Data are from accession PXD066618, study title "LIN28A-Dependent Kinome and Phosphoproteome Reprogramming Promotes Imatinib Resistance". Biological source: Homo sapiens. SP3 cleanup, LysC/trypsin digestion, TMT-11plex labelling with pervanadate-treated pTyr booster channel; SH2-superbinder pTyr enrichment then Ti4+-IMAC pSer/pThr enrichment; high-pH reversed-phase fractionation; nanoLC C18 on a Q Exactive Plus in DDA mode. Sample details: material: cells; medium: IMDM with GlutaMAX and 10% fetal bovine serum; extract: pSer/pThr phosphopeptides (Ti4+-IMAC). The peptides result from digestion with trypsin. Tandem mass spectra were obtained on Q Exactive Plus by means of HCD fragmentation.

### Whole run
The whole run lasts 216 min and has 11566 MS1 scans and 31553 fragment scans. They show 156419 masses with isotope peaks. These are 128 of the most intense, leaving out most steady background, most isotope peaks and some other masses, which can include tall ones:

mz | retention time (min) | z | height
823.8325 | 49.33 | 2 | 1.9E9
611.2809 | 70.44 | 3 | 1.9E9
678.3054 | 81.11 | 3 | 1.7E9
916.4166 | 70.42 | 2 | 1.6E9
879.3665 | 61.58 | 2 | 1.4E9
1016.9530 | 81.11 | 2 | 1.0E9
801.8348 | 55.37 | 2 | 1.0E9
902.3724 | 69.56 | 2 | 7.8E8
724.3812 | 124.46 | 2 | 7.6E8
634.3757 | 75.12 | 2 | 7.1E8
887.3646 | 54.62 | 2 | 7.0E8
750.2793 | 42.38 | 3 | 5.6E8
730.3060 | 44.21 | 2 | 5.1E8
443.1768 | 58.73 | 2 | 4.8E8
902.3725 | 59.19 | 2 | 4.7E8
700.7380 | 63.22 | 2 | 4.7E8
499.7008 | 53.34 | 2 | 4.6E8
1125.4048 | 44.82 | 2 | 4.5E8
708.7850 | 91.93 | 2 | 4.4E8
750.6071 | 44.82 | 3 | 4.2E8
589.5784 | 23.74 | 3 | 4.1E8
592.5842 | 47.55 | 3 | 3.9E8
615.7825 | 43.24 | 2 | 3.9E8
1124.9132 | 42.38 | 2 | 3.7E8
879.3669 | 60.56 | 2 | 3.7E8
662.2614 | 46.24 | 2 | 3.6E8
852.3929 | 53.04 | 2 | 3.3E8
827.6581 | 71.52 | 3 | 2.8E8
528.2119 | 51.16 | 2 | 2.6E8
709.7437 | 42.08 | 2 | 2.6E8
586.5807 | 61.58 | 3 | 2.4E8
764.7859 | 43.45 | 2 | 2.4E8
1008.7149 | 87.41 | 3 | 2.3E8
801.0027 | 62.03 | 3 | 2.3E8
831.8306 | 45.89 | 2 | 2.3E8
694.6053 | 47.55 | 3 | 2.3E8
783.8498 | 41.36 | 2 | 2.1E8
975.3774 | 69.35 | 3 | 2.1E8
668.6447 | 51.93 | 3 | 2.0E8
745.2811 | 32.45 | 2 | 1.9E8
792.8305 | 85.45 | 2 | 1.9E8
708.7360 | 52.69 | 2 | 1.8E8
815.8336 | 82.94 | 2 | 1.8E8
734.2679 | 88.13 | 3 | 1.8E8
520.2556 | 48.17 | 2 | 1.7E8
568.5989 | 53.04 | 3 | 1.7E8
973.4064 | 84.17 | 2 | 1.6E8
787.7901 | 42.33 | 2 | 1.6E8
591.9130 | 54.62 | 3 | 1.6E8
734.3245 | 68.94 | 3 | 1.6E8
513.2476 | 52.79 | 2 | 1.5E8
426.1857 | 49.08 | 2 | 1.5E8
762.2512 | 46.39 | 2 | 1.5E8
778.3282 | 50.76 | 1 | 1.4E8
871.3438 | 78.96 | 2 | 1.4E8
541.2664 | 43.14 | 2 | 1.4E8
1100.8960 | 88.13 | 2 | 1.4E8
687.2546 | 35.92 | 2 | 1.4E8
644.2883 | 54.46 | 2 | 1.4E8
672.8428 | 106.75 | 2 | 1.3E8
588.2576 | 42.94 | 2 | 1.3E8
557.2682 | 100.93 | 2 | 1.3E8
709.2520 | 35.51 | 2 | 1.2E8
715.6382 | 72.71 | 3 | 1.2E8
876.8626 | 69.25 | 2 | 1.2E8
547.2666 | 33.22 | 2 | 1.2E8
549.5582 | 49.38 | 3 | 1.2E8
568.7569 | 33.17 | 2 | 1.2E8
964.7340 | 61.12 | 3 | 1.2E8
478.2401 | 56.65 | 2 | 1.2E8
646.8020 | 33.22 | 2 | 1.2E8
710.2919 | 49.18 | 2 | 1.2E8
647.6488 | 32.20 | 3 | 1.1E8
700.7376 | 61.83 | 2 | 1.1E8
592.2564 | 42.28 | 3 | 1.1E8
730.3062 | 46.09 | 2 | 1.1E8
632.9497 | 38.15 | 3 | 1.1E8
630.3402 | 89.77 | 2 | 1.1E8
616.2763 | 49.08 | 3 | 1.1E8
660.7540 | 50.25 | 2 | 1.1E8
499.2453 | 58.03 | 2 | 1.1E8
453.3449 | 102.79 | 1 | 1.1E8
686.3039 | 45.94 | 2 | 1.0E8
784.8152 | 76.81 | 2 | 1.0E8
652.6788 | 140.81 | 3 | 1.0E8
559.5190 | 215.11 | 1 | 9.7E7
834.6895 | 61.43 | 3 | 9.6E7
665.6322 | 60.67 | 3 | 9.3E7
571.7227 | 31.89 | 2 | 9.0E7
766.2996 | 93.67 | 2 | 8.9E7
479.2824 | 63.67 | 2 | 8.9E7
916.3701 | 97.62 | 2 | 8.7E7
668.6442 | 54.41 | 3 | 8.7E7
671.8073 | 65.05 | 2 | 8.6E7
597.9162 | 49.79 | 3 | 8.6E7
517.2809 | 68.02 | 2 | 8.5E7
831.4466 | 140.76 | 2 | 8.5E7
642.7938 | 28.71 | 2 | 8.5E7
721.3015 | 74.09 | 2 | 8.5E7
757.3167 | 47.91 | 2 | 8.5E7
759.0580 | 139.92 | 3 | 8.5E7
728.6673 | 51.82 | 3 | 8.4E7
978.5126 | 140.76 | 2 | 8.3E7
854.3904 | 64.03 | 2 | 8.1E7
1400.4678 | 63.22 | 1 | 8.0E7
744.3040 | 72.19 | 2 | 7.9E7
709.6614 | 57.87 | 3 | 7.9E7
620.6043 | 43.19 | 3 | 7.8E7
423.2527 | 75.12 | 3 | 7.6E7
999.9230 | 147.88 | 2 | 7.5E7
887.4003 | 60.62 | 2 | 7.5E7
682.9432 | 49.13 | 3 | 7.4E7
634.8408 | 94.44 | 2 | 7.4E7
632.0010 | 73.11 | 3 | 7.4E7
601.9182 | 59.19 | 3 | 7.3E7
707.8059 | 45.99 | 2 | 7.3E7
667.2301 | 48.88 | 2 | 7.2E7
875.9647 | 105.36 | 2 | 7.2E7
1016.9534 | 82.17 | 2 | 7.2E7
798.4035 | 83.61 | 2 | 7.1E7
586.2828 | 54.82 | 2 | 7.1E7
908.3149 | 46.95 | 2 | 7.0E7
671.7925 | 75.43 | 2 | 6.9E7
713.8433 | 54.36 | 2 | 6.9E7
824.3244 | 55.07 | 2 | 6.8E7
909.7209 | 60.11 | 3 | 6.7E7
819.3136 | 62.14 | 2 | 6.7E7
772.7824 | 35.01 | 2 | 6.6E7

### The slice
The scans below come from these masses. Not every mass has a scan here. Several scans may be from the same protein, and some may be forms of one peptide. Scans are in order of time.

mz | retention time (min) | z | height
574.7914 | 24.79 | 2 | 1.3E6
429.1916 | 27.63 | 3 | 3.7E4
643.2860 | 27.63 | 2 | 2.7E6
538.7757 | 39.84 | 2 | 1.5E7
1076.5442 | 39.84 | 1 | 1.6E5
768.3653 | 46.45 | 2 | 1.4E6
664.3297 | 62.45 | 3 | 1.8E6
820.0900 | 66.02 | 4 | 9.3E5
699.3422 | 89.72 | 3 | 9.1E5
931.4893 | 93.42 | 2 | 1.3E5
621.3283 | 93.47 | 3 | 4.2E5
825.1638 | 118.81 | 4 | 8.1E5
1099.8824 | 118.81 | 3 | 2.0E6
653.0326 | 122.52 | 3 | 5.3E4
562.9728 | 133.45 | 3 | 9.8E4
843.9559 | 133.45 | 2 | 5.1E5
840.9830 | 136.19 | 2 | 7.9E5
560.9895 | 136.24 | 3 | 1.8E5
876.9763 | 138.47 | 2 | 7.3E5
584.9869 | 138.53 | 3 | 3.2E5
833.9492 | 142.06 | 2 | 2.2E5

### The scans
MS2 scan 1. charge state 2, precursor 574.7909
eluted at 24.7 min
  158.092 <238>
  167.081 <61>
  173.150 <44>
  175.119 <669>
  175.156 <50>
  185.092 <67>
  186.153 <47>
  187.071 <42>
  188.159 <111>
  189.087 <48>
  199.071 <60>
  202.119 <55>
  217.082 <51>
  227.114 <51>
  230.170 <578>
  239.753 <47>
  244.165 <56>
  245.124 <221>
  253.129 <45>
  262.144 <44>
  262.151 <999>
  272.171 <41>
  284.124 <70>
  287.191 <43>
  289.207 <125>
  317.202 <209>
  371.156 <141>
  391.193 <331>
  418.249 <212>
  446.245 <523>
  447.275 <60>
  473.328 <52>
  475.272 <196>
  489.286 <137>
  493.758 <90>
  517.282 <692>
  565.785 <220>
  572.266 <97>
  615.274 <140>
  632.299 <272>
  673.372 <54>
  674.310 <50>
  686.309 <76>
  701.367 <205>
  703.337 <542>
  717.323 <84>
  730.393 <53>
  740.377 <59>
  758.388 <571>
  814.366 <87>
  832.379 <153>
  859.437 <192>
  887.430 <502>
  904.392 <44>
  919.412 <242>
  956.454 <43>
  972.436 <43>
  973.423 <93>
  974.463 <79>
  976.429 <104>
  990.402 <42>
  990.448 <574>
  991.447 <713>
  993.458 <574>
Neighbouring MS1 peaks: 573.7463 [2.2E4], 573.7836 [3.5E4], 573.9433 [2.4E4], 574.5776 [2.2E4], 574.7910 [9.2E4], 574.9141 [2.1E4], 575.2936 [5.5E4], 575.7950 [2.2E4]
Hits:
1) [+229.1629]-SEAPSGESR: high
Matched peaks:
- 262.151: y2
- 517.282: b3
- 175.119: y1
- 230.170: intact tag
- 758.388: b6
- 703.337: y7
- 446.245: b2
- 887.430: b7
- 391.193: y3
- 632.299: y6
- 158.092: y1-NH3
- 245.124: y2-NH3
- 565.785: precursor-H2O(2+)
- 418.249: a2
- 317.202: b1
- 701.367: b5
- 859.437: a7
- 832.379: y8
- 371.156: int PSGE
- 615.274: y6-NH3
- 489.286: a3
- 289.207: a1
- 814.366: y8-H2O
- 974.463: b8
- 686.309: y7-NH3
- 185.092: int PS
- 167.081: int PS-H2O
- 199.071: int ES-H2O
- 740.377: b6-H2O
- 673.372: a5
- 730.393: a6
- 217.082: int ES
- 189.087: int ES-CO
- 956.454: b8-H2O
- 187.071: int GE

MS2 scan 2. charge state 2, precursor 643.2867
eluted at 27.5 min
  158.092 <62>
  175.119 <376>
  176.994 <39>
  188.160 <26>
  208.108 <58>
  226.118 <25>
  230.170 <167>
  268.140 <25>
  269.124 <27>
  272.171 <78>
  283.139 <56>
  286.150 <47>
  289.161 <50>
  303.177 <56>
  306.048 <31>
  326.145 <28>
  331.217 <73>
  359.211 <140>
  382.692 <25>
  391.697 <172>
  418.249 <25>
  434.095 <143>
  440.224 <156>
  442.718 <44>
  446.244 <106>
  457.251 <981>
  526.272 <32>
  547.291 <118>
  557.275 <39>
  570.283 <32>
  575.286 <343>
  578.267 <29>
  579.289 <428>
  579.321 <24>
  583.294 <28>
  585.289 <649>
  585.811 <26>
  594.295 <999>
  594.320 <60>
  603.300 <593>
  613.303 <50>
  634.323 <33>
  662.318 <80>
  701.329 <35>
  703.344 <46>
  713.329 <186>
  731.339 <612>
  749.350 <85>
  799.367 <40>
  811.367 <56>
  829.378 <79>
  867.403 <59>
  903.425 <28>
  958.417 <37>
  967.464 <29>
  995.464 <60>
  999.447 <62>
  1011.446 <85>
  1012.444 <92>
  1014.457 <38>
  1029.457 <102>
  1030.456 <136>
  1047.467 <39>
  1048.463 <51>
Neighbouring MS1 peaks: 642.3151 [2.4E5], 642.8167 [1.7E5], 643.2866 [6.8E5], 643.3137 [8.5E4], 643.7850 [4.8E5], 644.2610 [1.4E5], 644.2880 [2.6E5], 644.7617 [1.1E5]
Hits:
1) [+229.1629]-ESESS[+79.9663]PGQR: fairly high
Matched peaks:
- 594.295: precursor-H3PO4(2+)
- 457.251: y4
- 731.339: b5-H3PO4
- 175.119: y1
- 575.286: b3
- 230.170: intact tag
- 440.224: y4-NH3
- 359.211: b1
- 547.291: a3
- 446.244: b2
- 662.318: b4
- 829.378: y8-H3PO4
- 331.217: a1
- 158.092: y1-NH3
- 283.139: int PGQ
- 303.177: y2
- 613.303: y6-H3PO4
- 286.150: y2-NH3
- 557.275: b3-H2O
- 634.323: a4
- 526.272: y5-H3PO4
- 418.249: a2

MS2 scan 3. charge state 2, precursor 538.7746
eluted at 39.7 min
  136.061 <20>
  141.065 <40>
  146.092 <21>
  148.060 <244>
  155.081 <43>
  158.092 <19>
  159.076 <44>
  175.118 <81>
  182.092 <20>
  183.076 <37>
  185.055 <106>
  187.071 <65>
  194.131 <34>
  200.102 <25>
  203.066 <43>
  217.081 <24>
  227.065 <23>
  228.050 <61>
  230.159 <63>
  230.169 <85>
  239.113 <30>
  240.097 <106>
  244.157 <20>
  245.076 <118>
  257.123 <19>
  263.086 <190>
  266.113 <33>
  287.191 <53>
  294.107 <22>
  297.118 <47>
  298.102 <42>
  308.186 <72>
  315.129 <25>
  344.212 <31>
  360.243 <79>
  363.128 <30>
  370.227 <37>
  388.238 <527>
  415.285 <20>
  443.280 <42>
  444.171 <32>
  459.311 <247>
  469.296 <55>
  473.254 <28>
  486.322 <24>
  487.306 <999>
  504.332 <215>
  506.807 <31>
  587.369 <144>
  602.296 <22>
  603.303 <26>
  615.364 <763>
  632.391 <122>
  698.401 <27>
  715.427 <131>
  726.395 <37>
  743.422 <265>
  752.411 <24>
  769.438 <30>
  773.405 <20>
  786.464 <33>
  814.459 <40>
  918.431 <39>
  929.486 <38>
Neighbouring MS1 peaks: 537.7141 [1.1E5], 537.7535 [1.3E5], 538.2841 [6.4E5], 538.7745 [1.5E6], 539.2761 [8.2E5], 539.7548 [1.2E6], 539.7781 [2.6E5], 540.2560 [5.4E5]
Hits:
1) [+229.1629]-GTVQQADE: high
Matched peaks:
- 487.306: b3
- 615.364: b4
- 388.238: b2
- 743.422: b5
- 459.311: a3
- 148.060: y1
- 263.086: y2
- 587.369: a4
- 715.427: a5
- 245.076: y2-H2O
- 230.169: intact tag
- 360.243: a2
- 187.071: int AD
- 469.296: b3-H2O
- 287.191: b1
- 159.076: int AD-CO
- 814.459: b6
- 929.486: b7
- 370.227: b2-H2O
- 726.395: b5-NH3
- 786.464: a6
- 444.171: y4-H2O
- 315.129: int QAD
- 200.102: int QA
- 257.123: int QQ

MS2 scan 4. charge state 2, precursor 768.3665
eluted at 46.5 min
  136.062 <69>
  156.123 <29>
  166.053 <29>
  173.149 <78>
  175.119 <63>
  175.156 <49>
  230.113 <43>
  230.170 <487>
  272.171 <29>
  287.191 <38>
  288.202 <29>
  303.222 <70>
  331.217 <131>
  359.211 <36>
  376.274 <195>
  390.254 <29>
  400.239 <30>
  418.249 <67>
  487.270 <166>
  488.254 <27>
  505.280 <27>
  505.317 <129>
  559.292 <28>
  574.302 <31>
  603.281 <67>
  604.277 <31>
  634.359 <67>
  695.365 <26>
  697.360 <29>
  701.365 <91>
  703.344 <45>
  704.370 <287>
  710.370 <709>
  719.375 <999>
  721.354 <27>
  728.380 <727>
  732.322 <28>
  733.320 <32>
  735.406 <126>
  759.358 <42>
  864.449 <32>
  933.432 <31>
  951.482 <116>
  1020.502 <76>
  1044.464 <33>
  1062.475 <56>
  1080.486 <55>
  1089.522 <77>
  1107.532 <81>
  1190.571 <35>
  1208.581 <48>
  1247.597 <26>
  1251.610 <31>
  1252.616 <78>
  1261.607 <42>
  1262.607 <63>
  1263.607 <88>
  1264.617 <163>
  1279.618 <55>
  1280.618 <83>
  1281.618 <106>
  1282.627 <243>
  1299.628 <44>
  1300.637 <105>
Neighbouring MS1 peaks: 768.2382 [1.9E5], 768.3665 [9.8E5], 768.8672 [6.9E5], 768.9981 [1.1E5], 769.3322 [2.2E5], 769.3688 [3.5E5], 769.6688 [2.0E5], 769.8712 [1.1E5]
Hits:
1) [+229.1629]-TSS[+79.9663]SETEEK[+229.1629]: low
2) [+229.1629]-TSSS[+79.9663]ETEEK[+229.1629]: low
Matched peaks for the leading candidate:
- 719.375: precursor-H3PO4(2+)
- 230.170: intact tag
- 376.274: y1
- 487.270: b3-H3PO4
- 331.217: b1
- 505.317: y2
- 735.406: y4
- 951.482: y6
- 1107.532: y8-H3PO4
- 1020.502: y7-H3PO4
- 303.222: a1
- 634.359: y3
- 418.249: b2
- 1062.475: b8-H3PO4
- 703.344: b5-H3PO4
- 759.358: precursor-H2O(2+)
- 864.449: y5
- 574.302: b4-H3PO4
- 933.432: b7-H3PO4
- 400.239: b2-H2O
- 390.254: a2

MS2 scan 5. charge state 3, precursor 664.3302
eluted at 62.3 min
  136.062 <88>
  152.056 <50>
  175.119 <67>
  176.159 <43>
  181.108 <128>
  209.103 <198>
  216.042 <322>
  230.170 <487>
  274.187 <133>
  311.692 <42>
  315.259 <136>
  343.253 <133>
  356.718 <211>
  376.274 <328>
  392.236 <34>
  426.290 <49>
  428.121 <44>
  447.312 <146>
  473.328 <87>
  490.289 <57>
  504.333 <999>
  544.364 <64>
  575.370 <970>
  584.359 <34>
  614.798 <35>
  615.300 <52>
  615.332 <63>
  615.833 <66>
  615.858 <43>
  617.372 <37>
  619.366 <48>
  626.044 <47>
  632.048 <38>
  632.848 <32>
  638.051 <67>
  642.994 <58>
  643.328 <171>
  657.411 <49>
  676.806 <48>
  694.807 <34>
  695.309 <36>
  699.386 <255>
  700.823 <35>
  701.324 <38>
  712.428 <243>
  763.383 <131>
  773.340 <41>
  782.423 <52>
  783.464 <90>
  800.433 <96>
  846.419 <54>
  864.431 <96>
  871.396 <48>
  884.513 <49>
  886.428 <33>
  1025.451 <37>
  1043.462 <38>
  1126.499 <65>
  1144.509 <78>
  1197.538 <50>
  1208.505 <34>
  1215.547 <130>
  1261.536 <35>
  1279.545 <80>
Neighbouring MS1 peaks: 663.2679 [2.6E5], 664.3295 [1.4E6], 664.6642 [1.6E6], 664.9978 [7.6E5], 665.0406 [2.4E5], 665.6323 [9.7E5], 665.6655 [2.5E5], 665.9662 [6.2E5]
Hits:
1) [+229.1629]-LM[+15.9949]TGDTY[+79.9663]TAHAGAK[+229.1629]: high
Matched peaks:
- 504.333: y3
- 575.370: y4
- 230.170: intact tag
- 376.274: y1
- 216.042: immonium Y(ph)
- 699.386: b5-CH4SO
- 712.428: y5
- 356.718: y5(2+)
- 209.103: int AH
- 447.312: y2
- 315.259: a1
- 343.253: b1
- 763.383: b5
- 1215.547: b9-CH4SO
- 181.108: int AH-CO
- 864.431: b6
- 800.433: b6-CH4SO
- 783.464: y6
- 1279.545: b9
- 1144.509: b8-CH4SO
- 642.994: precursor-CH4SO(3+)
- 490.289: b2
- 846.419: b6-H2O
- 615.300: y9(2+) iso1
- 426.290: b2-CH4SO
- 884.513: y7
- 1043.462: b7-CH4SO
- 701.324: y11(2+) iso1
- 700.823: y11(2+)
- 614.798: y9(2+)
- 1261.536: b9-H2O
- 584.359: b4-CH4SO
- 392.236: y6(2+)
- 1208.505: b8

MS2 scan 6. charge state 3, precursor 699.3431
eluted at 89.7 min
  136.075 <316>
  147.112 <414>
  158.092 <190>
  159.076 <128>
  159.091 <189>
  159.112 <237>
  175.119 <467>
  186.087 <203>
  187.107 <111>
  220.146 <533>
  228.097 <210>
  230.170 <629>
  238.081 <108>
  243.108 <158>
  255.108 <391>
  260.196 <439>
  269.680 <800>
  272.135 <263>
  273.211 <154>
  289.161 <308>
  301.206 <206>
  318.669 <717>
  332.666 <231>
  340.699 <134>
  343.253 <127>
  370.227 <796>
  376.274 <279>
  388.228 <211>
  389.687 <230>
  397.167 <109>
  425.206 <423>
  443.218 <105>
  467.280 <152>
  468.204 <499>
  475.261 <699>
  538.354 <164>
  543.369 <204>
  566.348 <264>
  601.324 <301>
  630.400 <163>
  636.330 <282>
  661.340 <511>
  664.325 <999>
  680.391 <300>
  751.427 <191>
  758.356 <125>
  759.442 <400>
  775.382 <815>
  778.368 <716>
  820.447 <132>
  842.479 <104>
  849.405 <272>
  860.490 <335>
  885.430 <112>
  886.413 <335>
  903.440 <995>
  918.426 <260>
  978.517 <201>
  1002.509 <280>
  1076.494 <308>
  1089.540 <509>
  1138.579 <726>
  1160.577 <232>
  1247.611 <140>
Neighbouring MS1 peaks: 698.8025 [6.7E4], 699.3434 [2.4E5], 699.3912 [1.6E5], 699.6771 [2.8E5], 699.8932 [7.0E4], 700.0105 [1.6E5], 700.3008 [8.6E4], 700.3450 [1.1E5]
Hits:
1) [+229.1629]-AS[+79.9663]PVNASASVQNWSVNR: high
Matched peaks:
- 664.325: b4
- 903.440: y7
- 775.382: y6
- 370.227: b2-H3PO4
- 778.368: b5
- 475.261: y4
- 230.170: intact tag
- 661.340: y5
- 1089.540: y9
- 468.204: b2
- 175.119: y1
- 886.413: y7-NH3
- 1076.494: b9-H2O
- 289.161: y2
- 680.391: b5-H3PO4
- 636.330: a4
- 1002.509: y8
- 849.405: b6
- 566.348: b4-H3PO4
- 272.135: y2-NH3
- 918.426: b7-H2O
- 159.112: int SV-CO
- 1160.577: y10
- 388.228: y3
- 301.206: b1
- 186.087: int NA
- 751.427: b6-H3PO4
- 158.092: y1-NH3
- 159.091: immonium W
- 243.108: int QN
- 273.211: a1
- 467.280: b3-H3PO4
- 1247.611: y11
- 159.076: int AS
- 758.356: y6-NH3
- 885.430: y7-H2O
- 187.107: int SV
- 443.218: y7-H2O(2+)

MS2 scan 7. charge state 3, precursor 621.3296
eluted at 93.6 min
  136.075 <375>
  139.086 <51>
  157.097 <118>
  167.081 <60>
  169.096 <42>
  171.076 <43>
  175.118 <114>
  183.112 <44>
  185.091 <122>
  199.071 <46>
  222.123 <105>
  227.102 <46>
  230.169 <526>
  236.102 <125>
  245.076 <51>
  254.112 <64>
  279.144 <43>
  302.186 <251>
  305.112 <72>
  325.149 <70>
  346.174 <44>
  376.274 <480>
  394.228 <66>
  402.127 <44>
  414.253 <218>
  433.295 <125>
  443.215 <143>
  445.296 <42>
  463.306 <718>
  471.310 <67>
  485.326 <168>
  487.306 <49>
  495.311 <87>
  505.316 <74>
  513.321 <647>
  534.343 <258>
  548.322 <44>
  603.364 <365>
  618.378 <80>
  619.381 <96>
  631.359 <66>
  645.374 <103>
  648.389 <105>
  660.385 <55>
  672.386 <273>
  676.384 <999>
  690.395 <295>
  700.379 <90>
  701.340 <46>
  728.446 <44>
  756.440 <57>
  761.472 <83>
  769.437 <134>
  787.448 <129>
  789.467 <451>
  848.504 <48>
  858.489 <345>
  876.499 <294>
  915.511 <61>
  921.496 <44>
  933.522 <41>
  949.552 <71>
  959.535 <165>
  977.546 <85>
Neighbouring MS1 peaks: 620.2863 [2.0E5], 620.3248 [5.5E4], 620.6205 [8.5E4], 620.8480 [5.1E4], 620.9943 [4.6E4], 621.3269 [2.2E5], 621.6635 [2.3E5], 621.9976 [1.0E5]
Hits:
1) [+229.1629]-PSVYLSTPSS[+79.9663]ASK[+229.1629]: fairly high
Matched peaks:
- 676.384: b4
- 463.306: y2
- 513.321: b3
- 230.169: intact tag
- 376.274: y1
- 789.467: b5
- 136.075: immonium Y
- 603.364: y4-H3PO4
- 858.489: b6-H2O
- 690.395: y5-H3PO4
- 876.499: b6
- 534.343: y3
- 302.186: y4-H3PO4(2+)
- 414.253: b2
- 485.326: a3
- 959.535: b7-H2O
- 443.215: y6(2+)
- 787.448: y6-H3PO4
- 185.091: int PS
- 157.097: int PS-CO
- 648.389: a4
- 495.311: b3-H2O
- 977.546: b7
- 761.472: a5
- 949.552: a7
- 394.228: y6-H3PO4(2+)
- 167.081: int PS-H2O
- 848.504: a6
- 701.340: y4
- 445.296: y2-H2O

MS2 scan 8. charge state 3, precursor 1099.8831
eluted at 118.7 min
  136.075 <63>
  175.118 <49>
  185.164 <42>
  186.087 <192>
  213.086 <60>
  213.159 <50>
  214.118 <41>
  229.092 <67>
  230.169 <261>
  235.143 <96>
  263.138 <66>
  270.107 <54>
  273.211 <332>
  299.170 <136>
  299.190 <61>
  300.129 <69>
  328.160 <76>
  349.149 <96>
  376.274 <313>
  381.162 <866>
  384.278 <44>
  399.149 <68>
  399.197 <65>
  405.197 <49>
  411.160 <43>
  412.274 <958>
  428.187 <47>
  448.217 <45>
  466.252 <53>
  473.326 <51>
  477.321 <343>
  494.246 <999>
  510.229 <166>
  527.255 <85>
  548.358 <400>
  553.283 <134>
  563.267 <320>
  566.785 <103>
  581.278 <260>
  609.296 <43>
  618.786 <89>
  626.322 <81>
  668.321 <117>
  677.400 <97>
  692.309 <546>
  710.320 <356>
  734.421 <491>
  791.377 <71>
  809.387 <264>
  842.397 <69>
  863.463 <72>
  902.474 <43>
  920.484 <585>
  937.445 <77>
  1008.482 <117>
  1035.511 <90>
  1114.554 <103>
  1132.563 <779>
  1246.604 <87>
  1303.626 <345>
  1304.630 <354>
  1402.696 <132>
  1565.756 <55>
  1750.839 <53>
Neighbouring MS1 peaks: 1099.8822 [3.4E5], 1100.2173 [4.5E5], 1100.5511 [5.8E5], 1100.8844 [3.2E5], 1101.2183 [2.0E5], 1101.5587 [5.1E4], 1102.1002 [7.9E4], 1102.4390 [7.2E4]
Hits:
1) [+229.1629]-C[+47.9847]ISEVQANNVVLGQYVGNPDGEGEATK[+229.1629]: fairly high
Matched peaks:
- 494.246: b2
- 381.162: b1
- 1132.563: y9
- 920.484: y7
- 692.309: b4-H2O
- 734.421: y5
- 548.358: y3
- 710.320: b4
- 1304.630: y11 iso1
- 1303.626: y11
- 477.321: y2
- 563.267: b3-H2O
- 376.274: y1
- 809.387: b5
- 230.169: intact tag
- 581.278: b3
- 186.087: int AN
- 299.170: int VQA
- 553.283: a3
- 1402.696: y12
- 1008.482: b7
- 1114.554: y9-H2O
- 566.785: y9(2+)
- 677.400: y4
- 235.143: int YV-CO
- 349.149: int GQY
- 1035.511: y8
- 1246.604: y10
- 937.445: b6
- 328.160: int NNV
- 863.463: y6
- 791.377: b5-H2O
- 300.129: int ANN
- 399.149: int PDGE
- 229.092: int NN
- 263.138: int YV
- 399.197: int ANNV
- 136.075: immonium Y
- 213.086: int PD
- 1565.756: y13
- 270.107: int PDG
- 466.252: a2
- 1750.839: y15
- 213.159: int VL
- 428.187: int QANN
- 448.217: int GQYV
- 902.474: y7-H2O
- 185.164: int VL-CO
- 214.118: int NV

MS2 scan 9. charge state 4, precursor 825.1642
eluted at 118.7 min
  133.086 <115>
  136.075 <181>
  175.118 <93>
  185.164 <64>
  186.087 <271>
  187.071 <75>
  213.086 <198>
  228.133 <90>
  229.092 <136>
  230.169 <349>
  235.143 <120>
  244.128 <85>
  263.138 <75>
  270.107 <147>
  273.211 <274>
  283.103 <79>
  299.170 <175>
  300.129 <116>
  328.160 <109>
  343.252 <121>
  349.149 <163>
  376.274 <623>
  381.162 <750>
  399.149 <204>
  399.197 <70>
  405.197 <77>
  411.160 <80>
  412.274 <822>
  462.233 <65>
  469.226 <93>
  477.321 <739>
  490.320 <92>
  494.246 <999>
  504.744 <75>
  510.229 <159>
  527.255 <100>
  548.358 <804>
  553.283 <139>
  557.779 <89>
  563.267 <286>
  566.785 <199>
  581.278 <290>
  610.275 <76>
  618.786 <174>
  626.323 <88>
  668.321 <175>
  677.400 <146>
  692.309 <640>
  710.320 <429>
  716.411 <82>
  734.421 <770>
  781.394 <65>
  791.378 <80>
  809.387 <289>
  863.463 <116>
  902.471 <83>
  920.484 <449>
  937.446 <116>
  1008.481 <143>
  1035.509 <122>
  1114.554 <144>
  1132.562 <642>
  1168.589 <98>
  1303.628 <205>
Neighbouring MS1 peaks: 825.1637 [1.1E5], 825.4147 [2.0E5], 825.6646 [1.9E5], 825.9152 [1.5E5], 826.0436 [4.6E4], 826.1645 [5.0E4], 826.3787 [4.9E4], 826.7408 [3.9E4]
Same neutral mass as scan 8, at another charge and at about the same time. The peaks in common include that scan's y4, y5, y6, y7, y8, y9, y9(2+) and y11.
Hits:
1) [+229.1629]-C[+47.9847]ISEVQANNVVLGQYVGNPDGEGEATK[+229.1629]: fairly high
Matched peaks:
- 494.246: b2
- 548.358: y3
- 734.421: y5
- 381.162: b1
- 477.321: y2
- 1132.562: y9
- 692.309: b4-H2O
- 376.274: y1
- 920.484: y7
- 710.320: b4
- 230.169: intact tag
- 581.278: b3
- 809.387: b5
- 563.267: b3-H2O
- 186.087: int AN
- 1303.628: y11
- 399.149: int PDGE
- 566.785: y9(2+)
- 213.086: int PD
- 136.075: immonium Y
- 299.170: int VQA
- 349.149: int GQY
- 270.107: int PDG
- 677.400: y4
- 1114.554: y9-H2O
- 1008.481: b7
- 553.283: a3
- 229.092: int NN
- 1035.509: y8
- 235.143: int YV-CO
- 937.446: b6
- 863.463: y6
- 300.129: int ANN
- 328.160: int NNV
- 228.133: int VQ
- 557.779: y9-H2O(2+)
- 902.471: y7-H2O
- 716.411: y5-H2O
- 791.378: b5-H2O
- 187.071: int GE
- 263.138: int YV
- 399.197: int ANNV
- 781.394: a5
- 462.233: int LGQY

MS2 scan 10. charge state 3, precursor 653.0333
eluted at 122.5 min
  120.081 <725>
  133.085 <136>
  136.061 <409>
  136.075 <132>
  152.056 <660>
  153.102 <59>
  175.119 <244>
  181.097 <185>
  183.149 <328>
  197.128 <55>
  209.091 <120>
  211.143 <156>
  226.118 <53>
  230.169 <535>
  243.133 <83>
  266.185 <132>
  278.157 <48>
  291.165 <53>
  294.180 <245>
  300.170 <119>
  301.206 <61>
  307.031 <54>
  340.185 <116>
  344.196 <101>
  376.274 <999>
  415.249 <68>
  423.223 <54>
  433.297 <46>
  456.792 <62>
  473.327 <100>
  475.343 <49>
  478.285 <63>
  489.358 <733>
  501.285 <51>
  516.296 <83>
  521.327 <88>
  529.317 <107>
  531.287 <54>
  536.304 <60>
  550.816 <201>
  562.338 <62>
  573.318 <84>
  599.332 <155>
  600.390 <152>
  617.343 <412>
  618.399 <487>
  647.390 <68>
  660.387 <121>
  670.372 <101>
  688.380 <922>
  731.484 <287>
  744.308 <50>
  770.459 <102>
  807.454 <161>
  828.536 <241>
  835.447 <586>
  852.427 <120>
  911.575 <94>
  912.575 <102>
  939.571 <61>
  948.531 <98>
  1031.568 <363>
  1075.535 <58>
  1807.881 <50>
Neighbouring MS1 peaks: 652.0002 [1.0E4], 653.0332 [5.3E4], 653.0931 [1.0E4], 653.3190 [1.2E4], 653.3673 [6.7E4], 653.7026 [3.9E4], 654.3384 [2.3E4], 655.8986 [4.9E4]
Hits:
1) [+229.1629]-ANTTAFLT[+79.9663]PLEIK[+229.1629]: high
Matched peaks:
- 376.274: y1
- 688.380: b5
- 489.358: y2
- 120.081: immonium F
- 835.447: b6
- 230.169: intact tag
- 618.399: y3
- 617.343: b4
- 1031.568: b8-H3PO4
- 183.149: int PL-CO
- 731.484: y4
- 828.536: y5
- 807.454: a6
- 211.143: int PL
- 599.332: b4-H2O
- 600.390: y3-H2O
- 660.387: a5
- 340.185: int PLE
- 912.575: y6-H3PO4 iso1
- 670.372: b5-H2O
- 948.531: b7
- 911.575: y6-H3PO4
- 243.133: int LE
- 516.296: b3
- 415.249: b2
- 301.206: b1

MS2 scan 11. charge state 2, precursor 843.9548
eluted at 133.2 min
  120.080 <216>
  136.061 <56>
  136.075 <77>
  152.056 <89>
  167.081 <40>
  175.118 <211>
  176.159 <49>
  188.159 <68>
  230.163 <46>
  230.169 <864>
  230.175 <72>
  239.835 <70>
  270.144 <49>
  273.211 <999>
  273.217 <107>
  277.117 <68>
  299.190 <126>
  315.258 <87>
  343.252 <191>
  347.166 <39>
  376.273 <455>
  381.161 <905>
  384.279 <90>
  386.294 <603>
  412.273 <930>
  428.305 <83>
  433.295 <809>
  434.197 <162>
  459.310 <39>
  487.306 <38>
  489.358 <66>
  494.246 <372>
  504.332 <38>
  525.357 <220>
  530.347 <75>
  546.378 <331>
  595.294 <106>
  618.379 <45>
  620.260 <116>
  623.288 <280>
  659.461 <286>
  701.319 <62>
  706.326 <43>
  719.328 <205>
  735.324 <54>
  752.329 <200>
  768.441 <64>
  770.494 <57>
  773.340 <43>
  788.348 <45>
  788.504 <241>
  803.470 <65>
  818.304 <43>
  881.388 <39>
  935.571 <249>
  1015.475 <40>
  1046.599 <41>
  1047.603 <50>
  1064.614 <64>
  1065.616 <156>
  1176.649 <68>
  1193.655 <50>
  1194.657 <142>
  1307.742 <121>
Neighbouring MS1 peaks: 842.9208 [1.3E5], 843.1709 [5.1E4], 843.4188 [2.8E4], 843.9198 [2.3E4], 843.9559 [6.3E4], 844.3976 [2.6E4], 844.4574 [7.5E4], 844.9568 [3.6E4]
Hits:
1) [+229.1629]-C[+47.9847]LEEFELLGK[+229.1629]: fairly high
Matched peaks:
- 381.161: b1
- 230.169: intact tag
- 433.295: y2
- 376.273: y1
- 494.246: b2
- 546.378: y3
- 659.461: y4
- 623.288: b3
- 935.571: y6
- 788.504: y5
- 120.080: immonium F
- 752.329: b4
- 595.294: a3
- 277.117: int EF
- 1064.614: y7
- 770.494: y5-H2O
- 1047.603: y7-H2O iso1
- 1193.655: y8
- 1046.599: y7-H2O
- 881.388: b5-H2O

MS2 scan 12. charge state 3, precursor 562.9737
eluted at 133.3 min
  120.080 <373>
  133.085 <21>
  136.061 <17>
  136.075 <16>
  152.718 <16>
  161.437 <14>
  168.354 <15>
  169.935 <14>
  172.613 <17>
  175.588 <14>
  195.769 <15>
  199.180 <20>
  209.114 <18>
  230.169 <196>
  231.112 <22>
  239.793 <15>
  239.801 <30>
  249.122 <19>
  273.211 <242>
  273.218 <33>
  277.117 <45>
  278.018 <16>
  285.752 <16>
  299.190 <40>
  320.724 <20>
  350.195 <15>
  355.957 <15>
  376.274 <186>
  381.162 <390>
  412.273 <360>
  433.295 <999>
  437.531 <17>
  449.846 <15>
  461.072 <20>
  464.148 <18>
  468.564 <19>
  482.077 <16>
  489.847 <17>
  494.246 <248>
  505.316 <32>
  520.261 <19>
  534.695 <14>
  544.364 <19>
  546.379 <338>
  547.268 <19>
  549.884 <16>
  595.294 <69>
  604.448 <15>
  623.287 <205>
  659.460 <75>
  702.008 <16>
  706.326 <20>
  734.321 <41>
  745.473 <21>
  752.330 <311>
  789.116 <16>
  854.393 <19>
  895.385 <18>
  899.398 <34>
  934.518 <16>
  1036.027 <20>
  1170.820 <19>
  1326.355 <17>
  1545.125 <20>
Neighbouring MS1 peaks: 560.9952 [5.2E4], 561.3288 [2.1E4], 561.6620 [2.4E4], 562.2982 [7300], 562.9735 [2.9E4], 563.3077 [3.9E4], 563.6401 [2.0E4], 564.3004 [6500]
The same neutral mass as scan 11, at another charge and at about the same time. Recurring here: that scan's b1, b2, b3, b4, y1, y2, y3 and y4.
Hits:
1) [+229.1629]-C[+47.9847]LEEFELLGK[+229.1629]: fairly high
Matched peaks:
- 433.295: y2
- 381.162: b1
- 120.080: immonium F
- 546.379: y3
- 752.330: b4
- 494.246: b2
- 623.287: b3
- 230.169: intact tag
- 376.274: y1
- 659.460: y4
- 595.294: a3
- 277.117: int EF
- 734.321: b4-H2O
- 899.398: b5
- 249.122: int EF-CO

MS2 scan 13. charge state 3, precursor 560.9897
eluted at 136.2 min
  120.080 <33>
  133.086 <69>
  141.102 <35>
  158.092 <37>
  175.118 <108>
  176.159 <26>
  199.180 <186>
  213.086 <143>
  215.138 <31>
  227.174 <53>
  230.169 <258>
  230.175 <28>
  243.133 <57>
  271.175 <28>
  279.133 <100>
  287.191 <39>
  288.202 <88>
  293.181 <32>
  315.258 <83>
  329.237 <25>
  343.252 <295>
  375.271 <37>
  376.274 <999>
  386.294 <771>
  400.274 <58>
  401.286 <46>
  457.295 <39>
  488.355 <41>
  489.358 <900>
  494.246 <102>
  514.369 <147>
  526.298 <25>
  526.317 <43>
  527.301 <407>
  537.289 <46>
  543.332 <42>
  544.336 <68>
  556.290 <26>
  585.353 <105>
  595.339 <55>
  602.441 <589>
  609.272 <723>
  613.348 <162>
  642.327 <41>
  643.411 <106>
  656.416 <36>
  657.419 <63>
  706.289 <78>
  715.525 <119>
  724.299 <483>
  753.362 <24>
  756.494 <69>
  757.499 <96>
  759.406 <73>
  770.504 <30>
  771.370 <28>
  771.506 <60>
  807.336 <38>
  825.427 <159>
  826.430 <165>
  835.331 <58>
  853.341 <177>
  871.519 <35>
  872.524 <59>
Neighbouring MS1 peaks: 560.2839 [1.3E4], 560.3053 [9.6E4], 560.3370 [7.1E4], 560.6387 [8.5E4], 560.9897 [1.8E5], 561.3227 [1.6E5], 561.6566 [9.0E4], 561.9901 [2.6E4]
Hits:
1) [+229.1629]-IC[+47.9847]DDELILIK[+229.1629]: fairly high
Matched peaks:
- 376.274: y1
- 489.358: y2
- 609.272: b3
- 602.441: y3
- 724.299: b4
- 343.252: b1
- 230.169: intact tag
- 199.180: int LI-CO
- 853.341: b5
- 715.525: y4
- 585.353: y8-H2O(2+)
- 494.246: b2
- 315.258: a1
- 706.289: b4-H2O
- 835.331: b5-H2O
- 243.133: int EL
- 227.174: int LI
- 215.138: int EL-CO

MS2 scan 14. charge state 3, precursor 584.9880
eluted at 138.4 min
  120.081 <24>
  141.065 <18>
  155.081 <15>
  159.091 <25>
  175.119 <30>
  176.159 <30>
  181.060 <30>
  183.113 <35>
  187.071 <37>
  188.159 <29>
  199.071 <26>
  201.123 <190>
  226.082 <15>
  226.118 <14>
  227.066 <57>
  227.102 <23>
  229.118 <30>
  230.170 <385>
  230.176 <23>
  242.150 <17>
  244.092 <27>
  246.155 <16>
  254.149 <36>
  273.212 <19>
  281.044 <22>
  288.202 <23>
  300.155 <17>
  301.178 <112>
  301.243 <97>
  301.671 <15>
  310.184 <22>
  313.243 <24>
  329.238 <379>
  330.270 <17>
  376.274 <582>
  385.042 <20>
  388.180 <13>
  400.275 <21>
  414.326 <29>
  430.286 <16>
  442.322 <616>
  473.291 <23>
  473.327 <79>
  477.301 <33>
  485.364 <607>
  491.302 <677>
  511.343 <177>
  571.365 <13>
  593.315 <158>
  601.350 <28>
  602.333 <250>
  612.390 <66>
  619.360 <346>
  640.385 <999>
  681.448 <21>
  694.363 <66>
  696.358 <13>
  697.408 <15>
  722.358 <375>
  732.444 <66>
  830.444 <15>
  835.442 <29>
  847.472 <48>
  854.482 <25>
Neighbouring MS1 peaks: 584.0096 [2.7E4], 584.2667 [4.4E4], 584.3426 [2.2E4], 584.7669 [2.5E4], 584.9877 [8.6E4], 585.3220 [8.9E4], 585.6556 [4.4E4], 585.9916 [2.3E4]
Hits:
1) [+229.1629]-VLC[+47.9847]ELADLQDK[+229.1629]: fairly high
Matched peaks:
- 491.302: y2
- 442.322: b2
- 376.274: y1
- 230.170: intact tag
- 329.238: b1
- 722.358: b4
- 619.360: y3
- 602.333: y3-NH3
- 201.123: int DL-CO
- 593.315: b3
- 301.178: y3-H2O(2+)
- 301.243: a1
- 694.363: a4
- 732.444: y4
- 847.472: y5
- 187.071: int AD
- 229.118: int DL
- 414.326: a2
- 835.442: b5
- 601.350: y3-H2O
- 244.092: int QD
- 473.291: y2-H2O
- 310.184: y3(2+)
- 281.044: int C[+47.9847]E
- 242.150: int LQ
- 300.155: int LAD
- 246.155: y2(2+)
- 830.444: y5-NH3
- 301.671: y3-NH3(2+)

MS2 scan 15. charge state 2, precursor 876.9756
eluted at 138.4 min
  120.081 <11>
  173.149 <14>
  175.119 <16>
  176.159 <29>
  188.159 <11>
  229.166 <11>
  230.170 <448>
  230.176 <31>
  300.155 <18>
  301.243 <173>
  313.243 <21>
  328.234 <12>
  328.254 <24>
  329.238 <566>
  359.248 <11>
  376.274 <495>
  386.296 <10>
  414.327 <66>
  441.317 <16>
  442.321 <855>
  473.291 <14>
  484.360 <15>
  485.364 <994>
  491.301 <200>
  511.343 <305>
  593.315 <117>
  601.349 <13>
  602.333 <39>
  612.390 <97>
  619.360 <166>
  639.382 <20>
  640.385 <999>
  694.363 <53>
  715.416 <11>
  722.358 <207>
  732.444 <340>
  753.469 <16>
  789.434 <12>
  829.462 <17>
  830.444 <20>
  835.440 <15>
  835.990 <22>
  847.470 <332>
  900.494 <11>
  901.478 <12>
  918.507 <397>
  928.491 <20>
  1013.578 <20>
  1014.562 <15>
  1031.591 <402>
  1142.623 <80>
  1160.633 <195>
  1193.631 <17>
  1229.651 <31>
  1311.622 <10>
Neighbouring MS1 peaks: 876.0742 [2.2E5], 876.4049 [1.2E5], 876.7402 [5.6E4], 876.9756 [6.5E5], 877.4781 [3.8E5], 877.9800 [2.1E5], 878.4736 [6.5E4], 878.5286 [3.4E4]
The same neutral mass as scan 14, at another charge and at about the same time. Recurring here: that scan's b3, b4, b5, y1, y2, y3, y4 and y5.
Hits:
1) [+229.1629]-VLC[+47.9847]ELADLQDK[+229.1629]: fairly high
Matched peaks:
- 442.321: b2
- 329.238: b1
- 376.274: y1
- 230.170: intact tag
- 1031.591: y7
- 918.507: y6
- 732.444: y4
- 847.470: y5
- 722.358: b4
- 491.301: y2
- 1160.633: y8
- 301.243: a1
- 619.360: y3
- 593.315: b3
- 1142.623: y8-H2O
- 414.327: a2
- 694.363: a4
- 602.333: y3-NH3
- 1013.578: y7-H2O
- 830.444: y5-NH3
- 300.155: int LAD
- 829.462: y5-H2O
- 835.440: b5
- 1014.562: y7-NH3
- 473.291: y2-H2O
- 601.349: y3-H2O
- 901.478: y6-NH3
- 900.494: y6-H2O
- 359.248: y1-NH3
- 715.416: y4-NH3
- 1311.622: y9

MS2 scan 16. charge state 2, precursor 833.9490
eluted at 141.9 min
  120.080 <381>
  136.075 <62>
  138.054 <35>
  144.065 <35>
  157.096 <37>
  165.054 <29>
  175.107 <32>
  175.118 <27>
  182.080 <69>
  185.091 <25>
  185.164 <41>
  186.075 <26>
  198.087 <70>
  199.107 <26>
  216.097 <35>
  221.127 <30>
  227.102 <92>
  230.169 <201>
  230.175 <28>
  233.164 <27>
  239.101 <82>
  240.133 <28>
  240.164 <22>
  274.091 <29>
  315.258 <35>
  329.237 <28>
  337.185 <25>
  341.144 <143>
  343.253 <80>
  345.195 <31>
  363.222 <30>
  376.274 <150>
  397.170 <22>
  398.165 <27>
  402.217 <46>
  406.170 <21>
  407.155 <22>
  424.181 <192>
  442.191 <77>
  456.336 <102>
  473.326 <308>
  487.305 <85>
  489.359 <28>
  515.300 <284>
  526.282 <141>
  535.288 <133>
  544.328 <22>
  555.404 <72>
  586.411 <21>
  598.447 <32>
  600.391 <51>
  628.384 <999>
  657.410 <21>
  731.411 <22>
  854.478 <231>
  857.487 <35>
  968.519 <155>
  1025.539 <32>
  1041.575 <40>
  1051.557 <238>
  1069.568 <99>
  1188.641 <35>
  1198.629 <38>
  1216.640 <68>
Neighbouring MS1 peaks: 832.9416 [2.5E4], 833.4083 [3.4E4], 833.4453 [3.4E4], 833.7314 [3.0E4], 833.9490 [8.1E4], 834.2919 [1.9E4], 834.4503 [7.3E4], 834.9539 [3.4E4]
Hits:
1) [+229.1629]-DGLLPENTFIVGY: high
Matched peaks:
- 628.384: b4
- 120.080: immonium F
- 515.300: b3
- 1051.557: b8-H2O
- 854.478: b6
- 230.169: intact tag
- 968.519: b7
- 341.144: int PEN
- 1069.568: b8
- 227.102: int PE
- 487.305: a3
- 239.101: y2
- 442.191: int PENT
- 198.087: int NT-H2O
- 182.080: y1
- 1216.640: b9
- 136.075: immonium Y
- 600.391: a4
- 402.217: b2
- 1041.575: a8
- 1198.629: b9-H2O
- 157.096: int VG
- 216.097: int NT
- 1188.641: a9
- 345.195: b1
- 199.107: int PE-CO

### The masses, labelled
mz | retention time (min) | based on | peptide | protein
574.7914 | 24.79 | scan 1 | [+229.1629]-SEAPSGESR | EIF3CL (or a close relative)
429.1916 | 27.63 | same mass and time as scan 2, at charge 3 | [+229.1629]-ESESS[+79.9663]PGQR | ABL1
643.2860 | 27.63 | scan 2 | [+229.1629]-ESESS[+79.9663]PGQR | ABL1
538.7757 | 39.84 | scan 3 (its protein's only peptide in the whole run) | [+229.1629]-GTVQQADE | RPL9 (rests on one peptide)
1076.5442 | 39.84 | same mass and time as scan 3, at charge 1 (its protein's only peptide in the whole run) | [+229.1629]-GTVQQADE | RPL9 (rests on one peptide)
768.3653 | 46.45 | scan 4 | [+229.1629]-TSS[+79.9663]SETEEK[+229.1629] (site uncertain) | CD2AP
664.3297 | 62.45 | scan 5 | [+229.1629]-LM[+15.9949]TGDTY[+79.9663]TAHAGAK[+229.1629] | ABL1 (or a close relative)
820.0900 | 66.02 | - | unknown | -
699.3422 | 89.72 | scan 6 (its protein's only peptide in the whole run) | [+229.1629]-AS[+79.9663]PVNASASVQNWSVNR | USP42 (rests on one peptide)
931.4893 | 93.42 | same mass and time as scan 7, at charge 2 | [+229.1629]-PSVYLSTPSS[+79.9663]ASK[+229.1629] | CD2AP
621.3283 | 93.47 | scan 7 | [+229.1629]-PSVYLSTPSS[+79.9663]ASK[+229.1629] | CD2AP
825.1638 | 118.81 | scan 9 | [+229.1629]-C[+47.9847]ISEVQANNVVLGQYVGNPDGEGEATK[+229.1629] | G6PD
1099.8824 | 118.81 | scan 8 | [+229.1629]-C[+47.9847]ISEVQANNVVLGQYVGNPDGEGEATK[+229.1629] | G6PD
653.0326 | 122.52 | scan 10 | [+229.1629]-ANTTAFLT[+79.9663]PLEIK[+229.1629] | CD2AP
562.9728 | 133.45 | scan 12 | [+229.1629]-C[+47.9847]LEEFELLGK[+229.1629] | EIF3CL (or a close relative)
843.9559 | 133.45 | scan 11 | [+229.1629]-C[+47.9847]LEEFELLGK[+229.1629] | EIF3CL (or a close relative)
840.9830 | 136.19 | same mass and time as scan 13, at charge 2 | [+229.1629]-IC[+47.9847]DDELILIK[+229.1629] | TCP1
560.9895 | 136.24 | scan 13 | [+229.1629]-IC[+47.9847]DDELILIK[+229.1629] | TCP1
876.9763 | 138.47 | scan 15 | [+229.1629]-VLC[+47.9847]ELADLQDK[+229.1629] | TCP1
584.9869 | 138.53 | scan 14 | [+229.1629]-VLC[+47.9847]ELADLQDK[+229.1629] | TCP1
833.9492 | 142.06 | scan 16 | [+229.1629]-DGLLPENTFIVGY | G6PD

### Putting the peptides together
- Scans 1, 11 and 12: 2 peptides of Eukaryotic translation initiation factor 3 subunit C-like protein (EIF3CL, B5ME19). These scans cover residues 79-88 and 201-209 of its 914 residues. Each could also come from a close relative.
- Scans 2 and 5: 2 peptides of Tyrosine-protein kinase ABL1 (ABL1, P00519). These scans cover residues 153-161 and 387-400 of its 1130 residues. 1 of the peptides could also come from a close relative.
- Scans 4, 7 and 10: 3 peptides of CD2-associated protein (CD2AP, Q9Y5K6). These scans cover residues 231-239 and 545-570 of its 639 residues.
- Scans 8, 9 and 16: 2 peptides of Glucose-6-phosphate 1-dehydrogenase (G6PD, P11413). These scans cover residues 58-70 and 294-320 of its 515 residues.
- Scans 13, 14 and 15: 2 peptides of T-complex protein 1 subunit alpha (TCP1, P17987). These scans cover residues 74-84 and 356-365 of its 556 residues.